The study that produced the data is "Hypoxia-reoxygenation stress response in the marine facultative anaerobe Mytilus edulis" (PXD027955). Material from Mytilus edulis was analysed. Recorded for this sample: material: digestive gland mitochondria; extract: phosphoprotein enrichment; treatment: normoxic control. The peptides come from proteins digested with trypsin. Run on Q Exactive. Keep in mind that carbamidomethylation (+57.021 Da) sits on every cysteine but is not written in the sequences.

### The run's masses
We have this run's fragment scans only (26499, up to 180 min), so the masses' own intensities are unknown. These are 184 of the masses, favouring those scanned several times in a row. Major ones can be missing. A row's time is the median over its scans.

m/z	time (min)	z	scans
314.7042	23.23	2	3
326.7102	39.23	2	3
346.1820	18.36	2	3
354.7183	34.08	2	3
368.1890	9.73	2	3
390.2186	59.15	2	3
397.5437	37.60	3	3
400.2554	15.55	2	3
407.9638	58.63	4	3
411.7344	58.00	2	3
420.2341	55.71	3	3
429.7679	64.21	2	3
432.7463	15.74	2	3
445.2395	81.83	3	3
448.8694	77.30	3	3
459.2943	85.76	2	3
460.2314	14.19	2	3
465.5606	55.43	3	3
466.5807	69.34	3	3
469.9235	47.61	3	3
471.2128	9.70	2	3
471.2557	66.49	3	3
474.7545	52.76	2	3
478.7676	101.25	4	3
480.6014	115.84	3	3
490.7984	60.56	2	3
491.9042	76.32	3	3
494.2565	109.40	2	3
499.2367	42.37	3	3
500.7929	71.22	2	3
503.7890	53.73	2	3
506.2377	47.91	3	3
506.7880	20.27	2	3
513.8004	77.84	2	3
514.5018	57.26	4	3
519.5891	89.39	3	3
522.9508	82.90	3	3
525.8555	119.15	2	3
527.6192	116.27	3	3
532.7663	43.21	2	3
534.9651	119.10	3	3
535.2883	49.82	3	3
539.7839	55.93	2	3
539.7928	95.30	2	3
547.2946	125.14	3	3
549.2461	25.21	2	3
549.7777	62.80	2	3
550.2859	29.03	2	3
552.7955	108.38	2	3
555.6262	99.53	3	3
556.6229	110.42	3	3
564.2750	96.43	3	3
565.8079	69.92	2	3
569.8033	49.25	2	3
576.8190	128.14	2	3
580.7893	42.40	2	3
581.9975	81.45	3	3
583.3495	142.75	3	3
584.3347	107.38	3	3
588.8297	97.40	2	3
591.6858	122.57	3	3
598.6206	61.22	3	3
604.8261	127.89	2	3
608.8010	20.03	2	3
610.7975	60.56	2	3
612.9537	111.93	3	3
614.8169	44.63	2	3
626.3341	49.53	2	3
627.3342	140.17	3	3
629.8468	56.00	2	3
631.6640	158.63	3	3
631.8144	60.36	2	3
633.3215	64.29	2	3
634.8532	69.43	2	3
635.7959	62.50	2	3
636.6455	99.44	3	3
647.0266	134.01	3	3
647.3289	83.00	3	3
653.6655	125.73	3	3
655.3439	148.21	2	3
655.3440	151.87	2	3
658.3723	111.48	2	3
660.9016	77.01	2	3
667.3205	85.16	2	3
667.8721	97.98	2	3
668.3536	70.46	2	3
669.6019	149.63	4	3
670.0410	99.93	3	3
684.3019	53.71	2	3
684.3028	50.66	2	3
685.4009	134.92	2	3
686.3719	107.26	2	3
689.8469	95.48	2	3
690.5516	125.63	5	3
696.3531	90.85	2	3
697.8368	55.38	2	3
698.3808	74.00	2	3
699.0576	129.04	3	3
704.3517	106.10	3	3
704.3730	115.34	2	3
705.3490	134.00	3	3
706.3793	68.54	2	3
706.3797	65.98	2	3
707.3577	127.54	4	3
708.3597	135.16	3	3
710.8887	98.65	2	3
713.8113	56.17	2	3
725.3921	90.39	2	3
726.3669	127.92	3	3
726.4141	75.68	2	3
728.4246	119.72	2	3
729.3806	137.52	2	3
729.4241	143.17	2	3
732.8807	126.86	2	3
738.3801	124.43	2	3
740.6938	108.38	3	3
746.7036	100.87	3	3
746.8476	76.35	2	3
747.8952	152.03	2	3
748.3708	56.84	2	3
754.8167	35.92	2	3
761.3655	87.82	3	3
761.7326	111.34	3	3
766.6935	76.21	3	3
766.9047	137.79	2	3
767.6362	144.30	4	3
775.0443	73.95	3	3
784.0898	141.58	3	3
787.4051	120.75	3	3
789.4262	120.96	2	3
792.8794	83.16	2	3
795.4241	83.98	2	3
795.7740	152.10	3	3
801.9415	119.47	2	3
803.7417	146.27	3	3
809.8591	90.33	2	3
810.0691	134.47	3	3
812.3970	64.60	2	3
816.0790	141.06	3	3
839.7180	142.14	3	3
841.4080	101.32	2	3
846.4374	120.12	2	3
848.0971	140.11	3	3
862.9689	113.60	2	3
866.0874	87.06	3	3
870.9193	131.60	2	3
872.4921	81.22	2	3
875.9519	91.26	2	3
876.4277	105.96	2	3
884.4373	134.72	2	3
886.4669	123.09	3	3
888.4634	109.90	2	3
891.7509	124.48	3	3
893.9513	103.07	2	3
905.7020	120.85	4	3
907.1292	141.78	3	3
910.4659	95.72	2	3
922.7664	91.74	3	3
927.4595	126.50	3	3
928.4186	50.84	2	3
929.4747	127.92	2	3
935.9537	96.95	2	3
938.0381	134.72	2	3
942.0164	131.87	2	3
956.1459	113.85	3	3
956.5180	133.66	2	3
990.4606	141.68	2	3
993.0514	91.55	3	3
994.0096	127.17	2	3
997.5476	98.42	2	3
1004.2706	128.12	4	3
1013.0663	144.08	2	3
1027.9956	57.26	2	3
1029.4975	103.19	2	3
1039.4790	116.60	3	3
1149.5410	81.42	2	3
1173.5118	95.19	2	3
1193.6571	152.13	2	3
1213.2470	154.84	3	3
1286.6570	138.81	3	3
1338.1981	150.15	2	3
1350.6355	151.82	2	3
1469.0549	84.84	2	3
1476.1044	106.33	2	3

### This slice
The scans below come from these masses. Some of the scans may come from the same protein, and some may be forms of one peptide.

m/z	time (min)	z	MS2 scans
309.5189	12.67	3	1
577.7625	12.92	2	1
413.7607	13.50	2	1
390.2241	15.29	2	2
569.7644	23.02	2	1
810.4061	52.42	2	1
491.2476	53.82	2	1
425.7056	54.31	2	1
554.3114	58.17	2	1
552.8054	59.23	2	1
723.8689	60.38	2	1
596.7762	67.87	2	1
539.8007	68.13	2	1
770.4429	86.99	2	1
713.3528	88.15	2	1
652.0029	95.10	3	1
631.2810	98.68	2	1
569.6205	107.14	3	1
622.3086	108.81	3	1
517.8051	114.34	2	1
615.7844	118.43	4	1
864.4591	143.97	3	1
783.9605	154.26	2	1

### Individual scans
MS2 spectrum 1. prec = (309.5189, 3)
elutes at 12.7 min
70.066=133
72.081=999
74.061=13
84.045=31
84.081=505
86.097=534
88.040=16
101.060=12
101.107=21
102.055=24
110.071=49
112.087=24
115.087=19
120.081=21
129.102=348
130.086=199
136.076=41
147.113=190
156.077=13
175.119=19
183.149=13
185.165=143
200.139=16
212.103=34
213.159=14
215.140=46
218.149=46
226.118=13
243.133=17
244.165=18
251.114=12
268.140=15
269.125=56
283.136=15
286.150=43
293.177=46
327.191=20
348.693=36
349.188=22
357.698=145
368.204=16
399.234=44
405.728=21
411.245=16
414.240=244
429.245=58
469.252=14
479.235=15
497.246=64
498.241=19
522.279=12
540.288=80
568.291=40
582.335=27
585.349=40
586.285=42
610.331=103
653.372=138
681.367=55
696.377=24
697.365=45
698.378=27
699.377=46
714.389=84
Top hit: VLERPNAK
Certainty: 99%
Alternative assignments: none found
Matched peaks: imm(P) (70.066); imm(V) (72.081); y1²⁺ (74.061); imm(E-H2O) (84.045); imm(K-NH3) (84.081); imm(L/I) (86.097); imm(K) (101.107); imm(E) (102.055); imm(R-NH3) (112.087); y1-H2O (129.102); y1-NH3 (130.086); y1 (147.113); a2 (185.165); y2-H2O (200.139); int PN (212.103); b2 (213.159); int LE-CO (215.140); y2 (218.149); int LE (243.133); int ER-H2O (268.140); int ER (286.150); y5²⁺ (293.177); y6-H2O²⁺ (348.693); y6-NH3²⁺ (349.188); y6²⁺ (357.698); int RPN (368.204); int LER (399.234); y7-NH3²⁺ (405.728); y7²⁺ (414.240); y4 (429.245); int ERPN (497.246); y5 (585.349); y6-H2O (696.377); y6-NH3 (697.365); y6 (714.389)

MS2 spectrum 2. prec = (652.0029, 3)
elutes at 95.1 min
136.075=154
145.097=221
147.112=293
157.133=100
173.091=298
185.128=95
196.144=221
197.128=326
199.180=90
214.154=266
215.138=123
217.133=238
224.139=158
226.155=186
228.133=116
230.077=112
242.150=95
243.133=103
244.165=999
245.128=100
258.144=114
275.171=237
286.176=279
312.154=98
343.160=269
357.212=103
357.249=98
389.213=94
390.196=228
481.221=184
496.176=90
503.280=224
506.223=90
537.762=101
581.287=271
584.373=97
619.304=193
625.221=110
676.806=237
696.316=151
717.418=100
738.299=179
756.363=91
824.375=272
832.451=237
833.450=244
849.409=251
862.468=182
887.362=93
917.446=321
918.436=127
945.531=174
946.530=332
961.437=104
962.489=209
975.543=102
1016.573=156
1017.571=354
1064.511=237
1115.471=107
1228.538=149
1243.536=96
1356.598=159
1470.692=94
Top hit: QLLEDDQHIYDVQIPK
Certainty: 90%
Alternative assignments: none found
Matched peaks: imm(Y) (136.075); y1 (147.112); a2 (214.154); b2-H2O (224.139); y2-H2O (226.155); b2 (242.150); y2 (244.165); int DVQ (343.160); y3 (357.249); b8-H2O²⁺ (481.221); int DDQH (496.176); int YDVQ (506.223); b9-H2O²⁺ (537.762); b5-H2O (581.287); y5 (584.373); b10-H2O²⁺ (619.304); b11-H2O²⁺ (676.806); b6-H2O (696.316); b7-H2O (824.375); y7 (862.468); b8-H2O (961.437); y8 (975.543)

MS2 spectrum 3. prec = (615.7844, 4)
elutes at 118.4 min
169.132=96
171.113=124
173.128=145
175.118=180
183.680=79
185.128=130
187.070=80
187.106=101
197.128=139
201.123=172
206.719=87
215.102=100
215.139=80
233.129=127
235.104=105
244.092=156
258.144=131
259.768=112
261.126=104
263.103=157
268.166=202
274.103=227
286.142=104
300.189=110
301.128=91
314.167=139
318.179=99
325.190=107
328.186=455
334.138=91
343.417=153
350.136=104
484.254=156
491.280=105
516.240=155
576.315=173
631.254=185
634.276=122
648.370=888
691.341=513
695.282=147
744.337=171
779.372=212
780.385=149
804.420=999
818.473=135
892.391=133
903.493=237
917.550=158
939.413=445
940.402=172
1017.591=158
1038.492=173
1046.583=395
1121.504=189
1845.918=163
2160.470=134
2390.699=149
Top hit: TGDVEEIVFDAVM[Oxidation]VCTGHHAEK
Certainty: 90%
Alternative assignments: none found
Matched peaks: y2-H2O (258.144); b3 (274.103); y4 (484.254); b6 (631.254); y11-NH3²⁺ (634.276); b7 (744.337); y7 (779.372); y8 (939.413); y9 (1038.492)

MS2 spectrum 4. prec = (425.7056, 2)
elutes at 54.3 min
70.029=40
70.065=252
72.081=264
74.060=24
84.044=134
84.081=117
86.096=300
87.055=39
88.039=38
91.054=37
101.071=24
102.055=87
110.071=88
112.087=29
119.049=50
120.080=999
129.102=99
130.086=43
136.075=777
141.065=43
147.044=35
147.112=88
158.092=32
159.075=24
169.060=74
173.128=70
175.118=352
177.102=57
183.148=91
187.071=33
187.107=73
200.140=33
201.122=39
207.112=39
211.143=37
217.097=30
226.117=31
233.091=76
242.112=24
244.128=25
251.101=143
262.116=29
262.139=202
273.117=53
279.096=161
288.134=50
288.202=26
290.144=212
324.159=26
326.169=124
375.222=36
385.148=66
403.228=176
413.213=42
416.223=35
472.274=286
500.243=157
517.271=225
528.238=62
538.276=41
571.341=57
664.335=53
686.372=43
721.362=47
Top hit: EGFNIDR
Certainty: 99%
Alternative assignments: none found
Matched peaks: imm(E-H2O) (84.044); imm(L/I) (86.096); imm(N) (87.055); imm(D) (88.039); a1 (102.055); imm(R-NH3) (112.087); imm(F) (120.080); y1-NH3 (158.092); a2 (159.075); b2-H2O (169.060); y1 (175.118); b2 (187.071); int FN (262.116); y2-NH3 (273.117); y2 (290.144); y5-NH3²⁺ (324.159); y3 (403.228); y4-NH3 (500.243); y4 (517.271); y5 (664.335); y6 (721.362)

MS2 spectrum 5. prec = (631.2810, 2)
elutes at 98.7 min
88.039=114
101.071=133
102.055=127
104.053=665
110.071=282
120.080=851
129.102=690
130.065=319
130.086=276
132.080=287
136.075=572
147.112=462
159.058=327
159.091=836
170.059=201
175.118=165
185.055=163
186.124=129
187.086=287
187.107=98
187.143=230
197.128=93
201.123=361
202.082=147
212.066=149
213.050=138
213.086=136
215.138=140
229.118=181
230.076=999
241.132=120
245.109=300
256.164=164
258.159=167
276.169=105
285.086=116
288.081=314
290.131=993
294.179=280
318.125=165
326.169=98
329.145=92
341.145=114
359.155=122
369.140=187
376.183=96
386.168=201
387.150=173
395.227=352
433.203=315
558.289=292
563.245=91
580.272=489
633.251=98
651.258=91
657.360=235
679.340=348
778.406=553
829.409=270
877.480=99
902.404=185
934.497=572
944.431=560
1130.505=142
Top hit: MWDGDVYTFK
Certainty: 99%
Alternative assignments: none found
Matched peaks: imm(D) (88.039); imm(M) (104.053); imm(F) (120.080); y1-H2O (129.102); y1-NH3 (130.086); imm(Y) (136.075); y1 (147.112); imm(W) (159.091); y2-H2O (276.169); int DGD (288.081); a2 (290.131); y2 (294.179); b2 (318.125); int DGDV (387.150); y3 (395.227); y4 (558.289); y5 (657.360); y7 (829.409); y8 (944.431); y9 (1130.505)
Likely co-fragmented peptide: DNVGVVVFGNDK (2+, m/z 631.82): b2 (230.076); b3 (329.145); y3 (376.183); b4 (386.168); y4 (433.203); y5 (580.272); y6 (679.340); y7 (778.406); y8 (877.480); y9 (934.497)

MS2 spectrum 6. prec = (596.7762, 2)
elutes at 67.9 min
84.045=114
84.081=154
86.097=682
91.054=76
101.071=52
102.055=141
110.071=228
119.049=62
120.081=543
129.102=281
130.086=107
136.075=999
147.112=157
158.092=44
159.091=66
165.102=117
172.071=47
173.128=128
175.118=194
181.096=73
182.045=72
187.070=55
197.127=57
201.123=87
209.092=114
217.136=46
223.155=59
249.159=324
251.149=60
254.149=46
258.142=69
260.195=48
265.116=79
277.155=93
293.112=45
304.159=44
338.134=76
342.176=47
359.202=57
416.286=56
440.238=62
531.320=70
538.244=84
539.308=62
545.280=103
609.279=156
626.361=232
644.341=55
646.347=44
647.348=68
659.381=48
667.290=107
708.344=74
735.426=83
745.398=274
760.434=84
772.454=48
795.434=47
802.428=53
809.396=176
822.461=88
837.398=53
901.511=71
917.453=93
Top hit: EPEGIEFDEK
Certainty: 90%
Alternative assignments: none found
Matched peaks: imm(E-H2O) (84.045); imm(K-NH3) (84.081); imm(L/I) (86.097); a1 (102.055); imm(F) (120.081); y1-H2O (129.102); y1-NH3 (130.086); y1 (147.112); b2-H2O (209.092); y2-H2O (258.142); b3-H2O (338.134); y4 (538.244); y5 (667.290); y7 (837.398)

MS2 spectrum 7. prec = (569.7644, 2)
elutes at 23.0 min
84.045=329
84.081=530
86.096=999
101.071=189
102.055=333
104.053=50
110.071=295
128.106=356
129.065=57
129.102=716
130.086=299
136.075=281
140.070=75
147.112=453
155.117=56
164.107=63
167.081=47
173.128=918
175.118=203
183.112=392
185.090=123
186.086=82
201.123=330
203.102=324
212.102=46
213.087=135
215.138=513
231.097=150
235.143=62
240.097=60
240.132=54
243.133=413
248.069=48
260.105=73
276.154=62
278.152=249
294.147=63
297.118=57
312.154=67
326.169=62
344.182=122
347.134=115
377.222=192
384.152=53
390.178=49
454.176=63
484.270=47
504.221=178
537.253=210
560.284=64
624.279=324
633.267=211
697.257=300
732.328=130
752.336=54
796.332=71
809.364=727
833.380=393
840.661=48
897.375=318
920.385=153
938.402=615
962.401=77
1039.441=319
Top hit: VTEGQSCVMK
Certainty: 99%
Alternative assignments: none found
Matched peaks: imm(E-H2O) (84.045); imm(K-NH3) (84.081); imm(Q) (101.071); imm(E) (102.055); imm(M) (104.053); y1-H2O (129.102); y1-NH3 (130.086); y1 (147.112); a2 (173.128); b2-H2O (183.112); b2 (201.123); y2 (278.152); b3-H2O (312.154); int SCV (347.134); y3 (377.222); y4 (537.253); y5 (624.279); y6 (752.336); y7 (809.364); y8-H2O (920.385); y8 (938.402); y9 (1039.441)

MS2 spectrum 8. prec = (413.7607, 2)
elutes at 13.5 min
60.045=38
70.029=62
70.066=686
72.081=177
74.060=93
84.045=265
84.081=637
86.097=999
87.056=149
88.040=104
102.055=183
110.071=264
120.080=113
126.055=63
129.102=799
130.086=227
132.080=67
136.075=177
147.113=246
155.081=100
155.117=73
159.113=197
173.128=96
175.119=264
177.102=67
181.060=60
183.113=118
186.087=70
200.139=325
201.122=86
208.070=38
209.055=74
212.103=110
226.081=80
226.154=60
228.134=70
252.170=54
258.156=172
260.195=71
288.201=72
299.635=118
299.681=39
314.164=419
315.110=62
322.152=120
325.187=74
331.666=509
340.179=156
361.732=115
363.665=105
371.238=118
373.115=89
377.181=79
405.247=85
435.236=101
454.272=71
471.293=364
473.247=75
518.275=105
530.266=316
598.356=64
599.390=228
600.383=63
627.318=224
Top hit: NLKPNLK
Certainty: 35%
Alternative assignments: none found
Matched peaks: imm(P) (70.066); imm(K-NH3) (84.081); imm(L/I) (86.097); a1 (87.056); y1-H2O (129.102); y1-NH3 (130.086); y1 (147.113); a2 (200.139); b2 (228.134); y2 (260.195); int PNL (325.187); precursor-NH3²⁺ (405.247); y4-NH3 (454.272); y4 (471.293); y5 (599.390)

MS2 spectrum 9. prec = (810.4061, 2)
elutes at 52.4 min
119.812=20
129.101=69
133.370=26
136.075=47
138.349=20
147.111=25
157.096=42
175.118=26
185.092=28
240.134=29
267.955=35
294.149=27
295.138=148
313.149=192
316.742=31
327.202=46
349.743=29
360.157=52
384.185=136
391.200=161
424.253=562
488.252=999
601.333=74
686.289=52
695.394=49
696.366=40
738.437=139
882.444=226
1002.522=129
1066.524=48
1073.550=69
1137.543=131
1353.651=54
Top hit: VAPSQASGSAYLPPM[Oxidation]K
Certainty: 90%
Alternative assignments: none found
Matched peaks: y1-H2O (129.101); imm(Y) (136.075); y1 (147.111); int PS-CO (157.096); int PS (185.092); y2 (294.149); int PSQ-H2O (295.138); int PSQ (313.149); y3-CH4SO (327.202); int APSQ (384.185); y3 (391.200); y4-CH4SO (424.253); y4 (488.252); y5 (601.333); y10-CH4SO (1002.522); y10 (1066.524); y11 (1137.543)

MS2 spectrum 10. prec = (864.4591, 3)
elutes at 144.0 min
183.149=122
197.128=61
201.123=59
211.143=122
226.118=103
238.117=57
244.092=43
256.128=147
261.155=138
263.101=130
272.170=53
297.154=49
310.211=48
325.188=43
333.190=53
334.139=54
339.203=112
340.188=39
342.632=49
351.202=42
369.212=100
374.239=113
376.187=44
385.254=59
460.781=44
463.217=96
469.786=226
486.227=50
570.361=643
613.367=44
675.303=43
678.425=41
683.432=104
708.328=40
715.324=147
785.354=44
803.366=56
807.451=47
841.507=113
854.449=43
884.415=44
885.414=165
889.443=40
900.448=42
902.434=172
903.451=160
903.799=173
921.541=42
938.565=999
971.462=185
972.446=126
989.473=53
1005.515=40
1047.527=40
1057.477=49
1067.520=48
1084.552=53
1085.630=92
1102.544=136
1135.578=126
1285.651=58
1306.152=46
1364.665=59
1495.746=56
Top hit: FGGPTNTQVSLFDAAFPGTLPVLNK
Certainty: 99%
Alternative assignments: none found
Matched peaks: int LP-CO (183.149); int PV (197.128); int SL (201.123); int LP (211.143); int GPT-H2O (238.117); int GPT (256.128); y2 (261.155); int FD (263.101); int LPV (310.211); int FDA (334.139); int PGTL (369.212); y3 (374.239); int LFD (376.187); y9-H2O²⁺ (460.781); int SLFD (463.217); y9²⁺ (469.786); y5 (570.361); b7 (675.303); b8-H2O (785.354); b8 (803.366); y8 (841.507); b9-H2O (884.415); b9-NH3 (885.414); b9 (902.434); y9-NH3 (921.541); y9 (938.565); b10-H2O (971.462); b10-NH3 (972.446); b10 (989.473); b11-H2O (1084.552); y10 (1085.630); b11 (1102.544); b13 (1364.665)

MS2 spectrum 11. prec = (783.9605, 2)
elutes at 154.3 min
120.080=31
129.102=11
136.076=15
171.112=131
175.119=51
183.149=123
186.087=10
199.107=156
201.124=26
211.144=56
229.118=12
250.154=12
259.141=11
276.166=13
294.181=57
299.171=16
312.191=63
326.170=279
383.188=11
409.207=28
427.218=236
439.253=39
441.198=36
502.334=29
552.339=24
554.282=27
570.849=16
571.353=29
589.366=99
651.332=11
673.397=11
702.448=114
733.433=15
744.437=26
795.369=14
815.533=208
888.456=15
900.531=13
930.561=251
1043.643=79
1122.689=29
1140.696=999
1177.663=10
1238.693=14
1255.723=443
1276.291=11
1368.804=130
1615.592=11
Top hit: TPIDPIDLLSLLTR
Certainty: 99%
Alternative assignments: none found
Matched peaks: a2 (171.112); y1 (175.119); int PI-CO (183.149); b2 (199.107); int LS (201.124); int PI (211.144); int ID (229.118); y2-NH3 (259.141); y2 (276.166); b3-H2O (294.181); b3 (312.191); int PID (326.170); b4-H2O (409.207); b4 (427.218); int IDPI (439.253); int DPID (441.198); y4 (502.334); int PIDLL (552.339); y10²⁺ (570.849); y5-H2O (571.353); y5 (589.366); int PIDPID (651.332); y6 (702.448); y13²⁺ (733.433); y7 (815.533); y8 (930.561); y9 (1043.643); y10-H2O (1122.689); y10 (1140.696); y11-NH3 (1238.693); y11 (1255.723); y12 (1368.804)

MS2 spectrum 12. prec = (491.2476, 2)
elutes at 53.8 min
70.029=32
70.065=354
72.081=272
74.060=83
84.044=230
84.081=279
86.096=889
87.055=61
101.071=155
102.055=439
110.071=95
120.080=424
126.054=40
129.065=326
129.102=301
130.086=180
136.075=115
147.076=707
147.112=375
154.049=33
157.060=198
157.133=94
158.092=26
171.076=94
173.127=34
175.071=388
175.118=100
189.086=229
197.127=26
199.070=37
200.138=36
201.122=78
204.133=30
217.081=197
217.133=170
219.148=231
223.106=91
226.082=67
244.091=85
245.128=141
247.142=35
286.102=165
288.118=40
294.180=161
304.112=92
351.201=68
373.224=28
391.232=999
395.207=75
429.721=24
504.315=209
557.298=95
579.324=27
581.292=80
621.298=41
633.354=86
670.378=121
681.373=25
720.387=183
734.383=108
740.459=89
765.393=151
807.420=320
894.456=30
Top hit: SEAITEFGK
Certainty: 99%
Alternative assignments: none found
Matched peaks: imm(T) (74.060); imm(E-H2O) (84.044); imm(K-NH3) (84.081); imm(L/I) (86.096); imm(E) (102.055); imm(F) (120.080); y1-H2O (129.102); y1-NH3 (130.086); y1 (147.112); a2 (189.086); b2-H2O (199.070); y2 (204.133); b2 (217.081); b3 (288.118); y3 (351.201); y5 (581.292); y8 (894.456)

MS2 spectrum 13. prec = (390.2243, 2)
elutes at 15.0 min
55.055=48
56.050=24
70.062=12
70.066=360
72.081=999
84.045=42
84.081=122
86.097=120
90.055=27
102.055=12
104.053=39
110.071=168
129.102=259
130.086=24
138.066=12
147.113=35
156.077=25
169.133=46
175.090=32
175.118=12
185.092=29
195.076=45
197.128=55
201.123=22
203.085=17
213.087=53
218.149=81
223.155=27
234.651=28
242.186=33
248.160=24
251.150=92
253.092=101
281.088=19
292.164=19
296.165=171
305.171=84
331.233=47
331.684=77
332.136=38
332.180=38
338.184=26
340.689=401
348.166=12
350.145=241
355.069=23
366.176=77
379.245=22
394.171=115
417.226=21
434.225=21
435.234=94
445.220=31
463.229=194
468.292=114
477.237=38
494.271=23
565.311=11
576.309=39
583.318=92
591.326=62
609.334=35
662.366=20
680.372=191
Top hit: VPDHLKA
Certainty: 99%
Alternative assignments: none found
Matched peaks: imm(P) (70.066); imm(V) (72.081); imm(K-NH3) (84.081); imm(L/I) (86.097); y1 (90.055); imm(H) (110.071); a2 (169.133); int PD-CO (185.092); b2 (197.128); y2-NH3 (201.123); int PD (213.087); y2 (218.149); int HL-CO (223.155); y4²⁺ (234.651); int LK (242.186); int HL (251.150); int DH (253.092); y5²⁺ (292.164); y3 (331.233); y6-H2O²⁺ (331.684); y6-NH3²⁺ (332.180); y6²⁺ (340.689); int PDH (350.145); int DHL (366.176); int HLK (379.245); int PDHL (463.229); y4 (468.292); int DHLK (494.271); y5-H2O (565.311); y5 (583.318); int PDHLK (591.326); y6-H2O (662.366); y6 (680.372)

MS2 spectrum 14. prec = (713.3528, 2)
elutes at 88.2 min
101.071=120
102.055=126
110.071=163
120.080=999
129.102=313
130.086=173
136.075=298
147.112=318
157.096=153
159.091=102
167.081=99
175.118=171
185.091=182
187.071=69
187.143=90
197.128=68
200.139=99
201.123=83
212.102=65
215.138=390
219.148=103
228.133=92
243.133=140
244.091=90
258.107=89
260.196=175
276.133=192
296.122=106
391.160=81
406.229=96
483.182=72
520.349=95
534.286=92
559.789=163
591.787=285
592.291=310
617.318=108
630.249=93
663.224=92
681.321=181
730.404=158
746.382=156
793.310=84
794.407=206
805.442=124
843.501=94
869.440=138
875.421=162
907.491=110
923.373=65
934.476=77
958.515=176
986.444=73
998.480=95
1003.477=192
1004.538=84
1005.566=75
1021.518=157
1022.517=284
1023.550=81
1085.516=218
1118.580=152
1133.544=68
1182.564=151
Top hit: AGFQDIIM[Oxidation]QGTTK
Certainty: 99%
Alternative assignments: none found
Matched peaks: a2 (101.071); imm(F) (120.080); y1-H2O (129.102); y1-NH3 (130.086); y1 (147.112); b3 (276.133); int FQD (391.160); y4 (406.229); y5 (534.286); y6 (681.321); y7-CH4SO (730.404); y7 (794.407); y8 (907.491); y9-CH4SO (958.515); y9 (1022.517); y10-NH3 (1133.544)

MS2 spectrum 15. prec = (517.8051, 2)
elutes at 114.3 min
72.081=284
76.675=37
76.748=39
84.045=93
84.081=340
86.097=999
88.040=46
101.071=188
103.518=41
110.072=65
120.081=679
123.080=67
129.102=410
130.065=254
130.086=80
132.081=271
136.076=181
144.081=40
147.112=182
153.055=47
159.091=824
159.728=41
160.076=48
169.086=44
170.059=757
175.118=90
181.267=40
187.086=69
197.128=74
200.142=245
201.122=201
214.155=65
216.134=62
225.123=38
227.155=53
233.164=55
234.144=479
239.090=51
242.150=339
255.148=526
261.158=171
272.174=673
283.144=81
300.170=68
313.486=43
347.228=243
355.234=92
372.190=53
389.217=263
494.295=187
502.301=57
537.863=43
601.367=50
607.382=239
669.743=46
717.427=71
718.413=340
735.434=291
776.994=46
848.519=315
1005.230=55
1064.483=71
Top hit: WLQLFLSK
Certainty: 99%
Alternative assignments: none found
Matched peaks: imm(Q-NH3) (84.045); imm(K-NH3) (84.081); imm(L/I) (86.097); imm(Q) (101.071); imm(F) (120.081); y1-H2O (129.102); y1-NH3 (130.086); y1 (147.112); imm(W) (159.091); int LS (201.122); int LQ-CO (214.155); y2-H2O (216.134); int LF-CO (233.164); y2 (234.144); int LQ (242.150); int LF (261.158); a2 (272.174); b2 (300.170); y3 (347.228); int LQL (355.234); int QLF (389.217); y4 (494.295); int LQLF (502.301); y5 (607.382); y6-H2O (717.427); y6-NH3 (718.413); y6 (735.434); y7 (848.519)

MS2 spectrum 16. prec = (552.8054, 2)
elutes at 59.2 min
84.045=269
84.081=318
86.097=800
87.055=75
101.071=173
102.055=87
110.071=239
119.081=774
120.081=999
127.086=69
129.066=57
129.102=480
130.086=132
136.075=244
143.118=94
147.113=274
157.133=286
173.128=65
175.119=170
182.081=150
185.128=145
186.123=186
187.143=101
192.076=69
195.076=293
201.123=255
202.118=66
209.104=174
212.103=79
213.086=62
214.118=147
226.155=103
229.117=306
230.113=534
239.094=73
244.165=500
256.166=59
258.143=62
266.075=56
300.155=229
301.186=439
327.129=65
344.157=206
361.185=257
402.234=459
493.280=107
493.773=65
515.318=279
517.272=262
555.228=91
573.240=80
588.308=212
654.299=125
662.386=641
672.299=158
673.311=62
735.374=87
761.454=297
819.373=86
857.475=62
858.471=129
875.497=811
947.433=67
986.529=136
Top hit: TQNVFLTGPK
Certainty: 99%
Alternative assignments: none found
Matched peaks: imm(Q-NH3) (84.045); imm(K-NH3) (84.081); imm(L/I) (86.097); imm(N) (87.055); imm(Q) (101.071); imm(F) (120.081); y1-H2O (129.102); y1-NH3 (130.086); y1 (147.113); int NV-CO (186.123); a2 (202.118); b2-H2O (212.103); b2-NH3 (213.086); int NV (214.118); y2-H2O (226.155); b2 (230.113); y2 (244.165); y3 (301.186); b3-NH3 (327.129); b3 (344.157); int NVF (361.185); y4 (402.234); y9-H2O²⁺ (493.280); y9-NH3²⁺ (493.773); y5 (515.318); y6 (662.386); y7 (761.454); y8-NH3 (858.471); y8 (875.497); y9-NH3 (986.529)

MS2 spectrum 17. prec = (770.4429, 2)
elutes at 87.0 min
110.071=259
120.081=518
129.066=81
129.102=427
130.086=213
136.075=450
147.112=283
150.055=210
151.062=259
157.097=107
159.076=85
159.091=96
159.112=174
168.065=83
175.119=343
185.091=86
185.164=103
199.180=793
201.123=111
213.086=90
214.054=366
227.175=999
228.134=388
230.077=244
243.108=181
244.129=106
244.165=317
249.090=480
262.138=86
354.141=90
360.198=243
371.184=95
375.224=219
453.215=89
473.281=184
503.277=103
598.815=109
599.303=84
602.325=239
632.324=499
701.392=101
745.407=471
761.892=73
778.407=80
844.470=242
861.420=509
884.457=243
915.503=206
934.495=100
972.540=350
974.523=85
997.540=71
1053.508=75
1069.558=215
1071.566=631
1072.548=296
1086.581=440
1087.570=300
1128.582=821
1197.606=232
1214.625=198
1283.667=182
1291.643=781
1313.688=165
Top hit: LLVQNGAVIEQLDK
Certainty: 99%
Alternative assignments: none found
Matched peaks: y1-H2O (129.102); y1-NH3 (130.086); y1 (147.112); a2 (199.180); b2 (227.175); int GAV (228.134); int NGA (243.108); y2-H2O (244.129); y2 (262.138); y3 (375.224); y4 (503.277); y11-H2O²⁺ (598.815); y11-NH3²⁺ (599.303); y5 (632.324); y6 (745.407); y7 (844.470); y8 (915.503); y9 (972.540); y10-NH3 (1069.558); y10 (1086.581); y11-NH3 (1197.606); y11 (1214.625); y12 (1313.688)
Likely co-fragmented peptide: TM[Oxidation]YGPLCVEIANR (2+, m/z 770.37): y1 (175.119); b2 (249.090); y3 (360.198); y4 (473.281); y5 (602.325); y6 (701.392); y7 (861.420); y10 (1128.582); y11 (1291.643)

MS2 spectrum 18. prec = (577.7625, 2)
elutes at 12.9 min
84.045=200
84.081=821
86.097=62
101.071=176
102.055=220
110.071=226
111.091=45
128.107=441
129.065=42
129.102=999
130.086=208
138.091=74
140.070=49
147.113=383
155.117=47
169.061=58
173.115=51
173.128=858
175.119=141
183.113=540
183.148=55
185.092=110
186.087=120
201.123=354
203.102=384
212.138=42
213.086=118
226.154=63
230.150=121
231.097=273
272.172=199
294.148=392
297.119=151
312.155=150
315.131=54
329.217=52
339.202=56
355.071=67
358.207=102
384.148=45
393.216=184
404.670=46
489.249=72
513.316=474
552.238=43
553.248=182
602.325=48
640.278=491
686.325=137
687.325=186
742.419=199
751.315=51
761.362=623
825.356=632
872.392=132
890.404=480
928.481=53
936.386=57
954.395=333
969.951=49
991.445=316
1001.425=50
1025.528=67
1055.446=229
Compared with scan 7, the neutral mass is about 16.00 Da heavier. The peaks in common include scan 7's b2 and y1. Shifted by that mass: scan 7's y2 to 294.148, y3 to 393.216, y4 to 553.248, y5 to 640.278, y7 to 825.356.
Top hit: VTEGQSCVM[Oxidation]K
Certainty: 99%
Alternative assignments: none found
Matched peaks: imm(E-H2O) (84.045); imm(K-NH3) (84.081); imm(Q) (101.071); imm(E) (102.055); y1-H2O (129.102); y1-NH3 (130.086); y1 (147.113); a2 (173.128); b2-H2O (183.113); b2 (201.123); y2-CH4SO (230.150); y2 (294.148); int EGQ-H2O (297.119); b3-H2O (312.155); int EGQ (315.131); y3-CH4SO (329.217); y3 (393.216); y7-NH3²⁺ (404.670); y4-CH4SO (489.249); y4 (553.248); y5 (640.278); y6-NH3 (751.315); y7-CH4SO (761.362); y7 (825.356); y8-CH4SO (890.404); y8-H2O (936.386); y8 (954.395); y9-CH4SO (991.445); y9 (1055.446)

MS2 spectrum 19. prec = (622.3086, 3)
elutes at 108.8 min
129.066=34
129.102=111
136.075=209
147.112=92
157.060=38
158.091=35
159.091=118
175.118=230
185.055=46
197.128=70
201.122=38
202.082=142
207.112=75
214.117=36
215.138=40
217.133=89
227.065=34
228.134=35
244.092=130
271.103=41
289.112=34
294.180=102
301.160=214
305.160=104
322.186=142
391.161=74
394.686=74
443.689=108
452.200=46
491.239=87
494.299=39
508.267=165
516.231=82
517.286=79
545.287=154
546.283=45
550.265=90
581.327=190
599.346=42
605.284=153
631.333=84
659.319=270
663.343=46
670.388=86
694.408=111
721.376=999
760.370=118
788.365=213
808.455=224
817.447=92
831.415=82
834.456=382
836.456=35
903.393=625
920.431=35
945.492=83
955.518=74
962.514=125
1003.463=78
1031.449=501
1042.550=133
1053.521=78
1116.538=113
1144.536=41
Top hit: SGRPFNEDQIVNWFR
Certainty: 99%
Alternative assignments: none found
Matched peaks: y1-NH3 (158.091); imm(W) (159.091); y1 (175.118); int VN (214.117); int NE (244.092); b3 (301.160); y2-NH3 (305.160); y2 (322.186); int FNE (391.161); b7²⁺ (394.686); b8-NH3²⁺ (443.689); b8²⁺ (452.200); y3-NH3 (491.239); y3 (508.267); b9²⁺ (516.231); y4-NH3 (605.284); a6 (631.333); b6 (659.319); y5 (721.376); a7 (760.370); b7 (788.365); y6 (834.456); b8 (903.393); y7-NH3 (945.492); y7 (962.514); b9 (1031.449); a10 (1116.538); b10 (1144.536)

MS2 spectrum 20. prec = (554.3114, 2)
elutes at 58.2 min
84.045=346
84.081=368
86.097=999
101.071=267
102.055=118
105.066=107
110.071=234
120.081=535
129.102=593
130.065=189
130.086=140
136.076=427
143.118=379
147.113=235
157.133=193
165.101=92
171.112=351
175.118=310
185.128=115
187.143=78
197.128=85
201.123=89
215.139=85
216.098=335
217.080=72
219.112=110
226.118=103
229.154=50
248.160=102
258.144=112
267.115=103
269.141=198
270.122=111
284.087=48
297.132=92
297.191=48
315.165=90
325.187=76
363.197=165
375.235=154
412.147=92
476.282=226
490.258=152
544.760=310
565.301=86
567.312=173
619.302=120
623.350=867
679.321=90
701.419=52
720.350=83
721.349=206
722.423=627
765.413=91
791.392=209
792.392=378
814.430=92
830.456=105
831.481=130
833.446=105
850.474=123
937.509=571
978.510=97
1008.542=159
Top hit: VASQVFLSTR
Certainty: 85%
Alternative assignments: VASQVFISTR (prob. 10%)
Leucine and isoleucine cannot be told apart here.
Matched peaks under the best match: imm(Q-NH3) (84.045); imm(L/I) (86.097); imm(Q) (101.071); imm(F) (120.081); a2 (143.118); b2 (171.112); y1 (175.118); int LS (201.123); int SQ (216.098); b3 (258.144); int SQV (315.165); y3 (363.197); y4 (476.282); y5 (623.350); y6 (722.423); y7-NH3 (833.446); y7 (850.474); y8 (937.509); y9 (1008.542)

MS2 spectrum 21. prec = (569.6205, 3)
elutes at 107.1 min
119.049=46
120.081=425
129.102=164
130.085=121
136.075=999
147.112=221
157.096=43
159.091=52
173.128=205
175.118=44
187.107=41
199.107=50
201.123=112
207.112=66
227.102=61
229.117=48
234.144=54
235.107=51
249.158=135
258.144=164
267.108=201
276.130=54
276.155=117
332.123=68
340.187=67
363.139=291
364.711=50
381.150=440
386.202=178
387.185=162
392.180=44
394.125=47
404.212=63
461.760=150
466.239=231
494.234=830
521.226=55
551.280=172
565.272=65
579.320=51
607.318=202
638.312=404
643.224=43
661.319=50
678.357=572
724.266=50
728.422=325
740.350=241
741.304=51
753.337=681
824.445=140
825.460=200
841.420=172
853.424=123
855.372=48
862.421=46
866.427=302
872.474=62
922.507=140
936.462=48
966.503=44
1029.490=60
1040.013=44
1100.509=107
Top hit: HENIIAYIDSFQEK
Certainty: 99%
Alternative assignments: none found
Matched peaks: imm(F) (120.081); y1-H2O (129.102); y1-NH3 (130.085); imm(Y) (136.075); y1 (147.112); int ID-CO (201.123); int AY-CO (207.112); int ID (229.117); int AY (235.107); y2-H2O (258.144); b2 (267.108); y2 (276.155); b3-H2O (363.139); b3 (381.150); y3-H2O (386.202); y3-NH3 (387.185); int YID (392.180); y3 (404.212); a4 (466.239); b4 (494.234); y4 (551.280); a5 (579.320); b5 (607.318); y5 (638.312); b6 (678.357); y6 (753.337); b7 (841.420); y7 (866.427); y8 (1029.490)

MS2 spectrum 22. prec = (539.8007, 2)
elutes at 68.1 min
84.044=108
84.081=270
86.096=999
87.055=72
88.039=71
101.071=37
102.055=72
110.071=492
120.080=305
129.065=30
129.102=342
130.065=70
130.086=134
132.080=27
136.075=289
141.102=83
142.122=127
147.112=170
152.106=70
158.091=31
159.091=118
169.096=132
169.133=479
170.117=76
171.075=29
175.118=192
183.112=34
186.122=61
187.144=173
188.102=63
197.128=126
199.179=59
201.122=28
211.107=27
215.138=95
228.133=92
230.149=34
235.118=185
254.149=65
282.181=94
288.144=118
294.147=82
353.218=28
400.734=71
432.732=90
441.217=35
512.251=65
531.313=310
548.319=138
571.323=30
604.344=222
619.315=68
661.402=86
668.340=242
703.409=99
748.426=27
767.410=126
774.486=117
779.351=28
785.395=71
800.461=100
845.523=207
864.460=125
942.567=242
Top hit: LTPVGVAFM[Oxidation]K
Certainty: 99%
Alternative assignments: none found
Matched peaks: imm(K-NH3) (84.081); imm(L/I) (86.096); imm(F) (120.080); y1-H2O (129.102); y1-NH3 (130.086); y1 (147.112); a2 (187.144); b2-H2O (197.128); b2 (215.138); int GVA (228.133); y2-CH4SO (230.149); int PVG (254.149); y2 (294.147); int PVGV (353.218); y8-CH4SO²⁺ (400.734); y8²⁺ (432.732); y3 (441.217); y4 (512.251); int PVGVAF (571.323); y6-CH4SO (604.344); y6 (668.340); y7-CH4SO (703.409); y7 (767.410); y8-CH4SO (800.461); y8 (864.460)

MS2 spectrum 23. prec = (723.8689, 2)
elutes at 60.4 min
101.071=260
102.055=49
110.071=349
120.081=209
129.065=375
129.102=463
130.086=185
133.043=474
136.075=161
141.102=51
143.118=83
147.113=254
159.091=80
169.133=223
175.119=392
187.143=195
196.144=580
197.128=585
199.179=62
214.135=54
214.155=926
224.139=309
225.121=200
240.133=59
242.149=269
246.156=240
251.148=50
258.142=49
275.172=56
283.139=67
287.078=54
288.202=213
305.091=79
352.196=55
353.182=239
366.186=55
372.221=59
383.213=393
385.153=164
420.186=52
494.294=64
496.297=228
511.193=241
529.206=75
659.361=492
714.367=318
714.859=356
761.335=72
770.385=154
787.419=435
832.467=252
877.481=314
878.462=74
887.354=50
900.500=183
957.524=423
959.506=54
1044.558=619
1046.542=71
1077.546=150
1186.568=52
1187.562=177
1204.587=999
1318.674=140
Top hit: QICSGLQYLHAR via the M+1 peak
Certainty: 99%
Alternative assignments: none found
Matched peaks: a1 (101.071); imm(H) (110.071); imm(C(cam)) (133.043); imm(Y) (136.075); y1 (175.119); a2 (214.155); b2-H2O (224.139); b2-NH3 (225.121); int SGL-H2O (240.133); b2 (242.149); y2 (246.156); int LH (251.148); int SGL (258.142); int CSG-H2O (287.078); int CSG (305.091); y3-NH3 (366.186); y3 (383.213); b3-NH3 (385.153); y4 (496.297); b5-NH3 (529.206); y5 (659.361); precursor-H2O²⁺ (714.367); precursor-NH3²⁺ (714.859); y6-NH3 (770.385); y6 (787.419); y7 (900.500); y8 (957.524); y9 (1044.558); y10-H2O (1186.568); y10-NH3 (1187.562); y10 (1204.587)

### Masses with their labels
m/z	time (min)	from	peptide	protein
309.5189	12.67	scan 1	VLERPNAK	non-specific serine/threonine protein kinase (A0A8S3R7B0)
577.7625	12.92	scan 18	VTEGQSCVM[Oxidation]K	Flavin-containing monooxygenase (A0A8S3RID3)
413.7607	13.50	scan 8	NLKPNLK (only a guess)	PARP (A0A8S3S6V7), if the peptide is right
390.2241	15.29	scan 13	VPDHLKA	Cytochrome c oxidase subunit 3 (A0A2C9PH97)
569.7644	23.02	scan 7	VTEGQSCVMK	Flavin-containing monooxygenase (A0A8S3RID3)
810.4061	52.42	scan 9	VAPSQASGSAYLPPM[Oxidation]K	Uncharacterized protein (A0A8S3Q833)
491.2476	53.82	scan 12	SEAITEFGK	PARP (A0A8S3S6V7)
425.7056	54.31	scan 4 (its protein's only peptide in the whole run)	EGFNIDR	VPS24 (A0A8S3TP05) (rests on one peptide)
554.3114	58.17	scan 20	VASQVFLSTR	Flavin-containing monooxygenase (A0A8S3RID3)
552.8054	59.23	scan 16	TQNVFLTGPK	non-specific serine/threonine protein kinase (A0A8S3R7B0)
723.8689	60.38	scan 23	QICSGLQYLHAR via the M+1 peak	non-specific serine/threonine protein kinase (A0A8S3R7B0)
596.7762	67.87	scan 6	EPEGIEFDEK	Uncharacterized protein (A0A8S3Q833)
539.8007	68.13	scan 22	LTPVGVAFM[Oxidation]K	PARP (A0A8S3S6V7)
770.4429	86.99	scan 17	LLVQNGAVIEQLDK	PARP (A0A8S3S6V7)
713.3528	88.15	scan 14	AGFQDIIM[Oxidation]QGTTK	non-specific serine/threonine protein kinase (A0A8S3R7B0)
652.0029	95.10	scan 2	QLLEDDQHIYDVQIPK	PARP (A0A8S3S6V7)
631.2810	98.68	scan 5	MWDGDVYTFK	Cytochrome c oxidase subunit 3 (A0A2C9PH97)
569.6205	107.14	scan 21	HENIIAYIDSFQEK	non-specific serine/threonine protein kinase (A0A8S3R7B0)
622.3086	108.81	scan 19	SGRPFNEDQIVNWFR	non-specific serine/threonine protein kinase (A0A8S3R7B0)
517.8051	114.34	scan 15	WLQLFLSK	PARP (A0A8S3S6V7)
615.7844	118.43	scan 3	TGDVEEIVFDAVM[Oxidation]VCTGHHAEK	Flavin-containing monooxygenase (A0A8S3RID3)
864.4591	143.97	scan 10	FGGPTNTQVSLFDAAFPGTLPVLNK	Glutamyl-tRNA(Gln) amidotransferase subunit B, mitochondrial (A0A8S3UUA2)
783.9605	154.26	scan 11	TPIDPIDLLSLLTR	PARP (A0A8S3S6V7)

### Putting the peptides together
- Scans 1, 14, 16, 19, 21 and 23: 6 peptides of non-specific serine/threonine protein kinase (MEDL_17241, A0A8S3R7B0). These scans cover residues 67-80, 103-129, 138-147, 160-167 and 293-305 of its 465 residues.
- Scans 2, 11, 12, 15, 17 and 22: 6 peptides of PARP (MEDL_31155, A0A8S3S6V7). These scans cover residues 319-334, 794-807, 877-886, 1405-1418, 1698-1705 and 2124-2132 of its 2264 residues. Scan 8 may belong here too.
- Scans 3, 7, 18 and 20: 3 peptides of Flavin-containing monooxygenase (MEDL_22061, A0A8S3RID3). These scans cover residues 45-54, 132-153 and 204-213 of its 535 residues.
- Scans 5 and 13: 2 peptides of Cytochrome c oxidase subunit 3 (A0A2C9PH97). These scans cover residues 81-90 and 113-119 of its 119 residues.
- Scans 6 and 9: 2 peptides of Uncharacterized protein (MEDL_6926, A0A8S3Q833). These scans cover residues 218-243 of its 354 residues.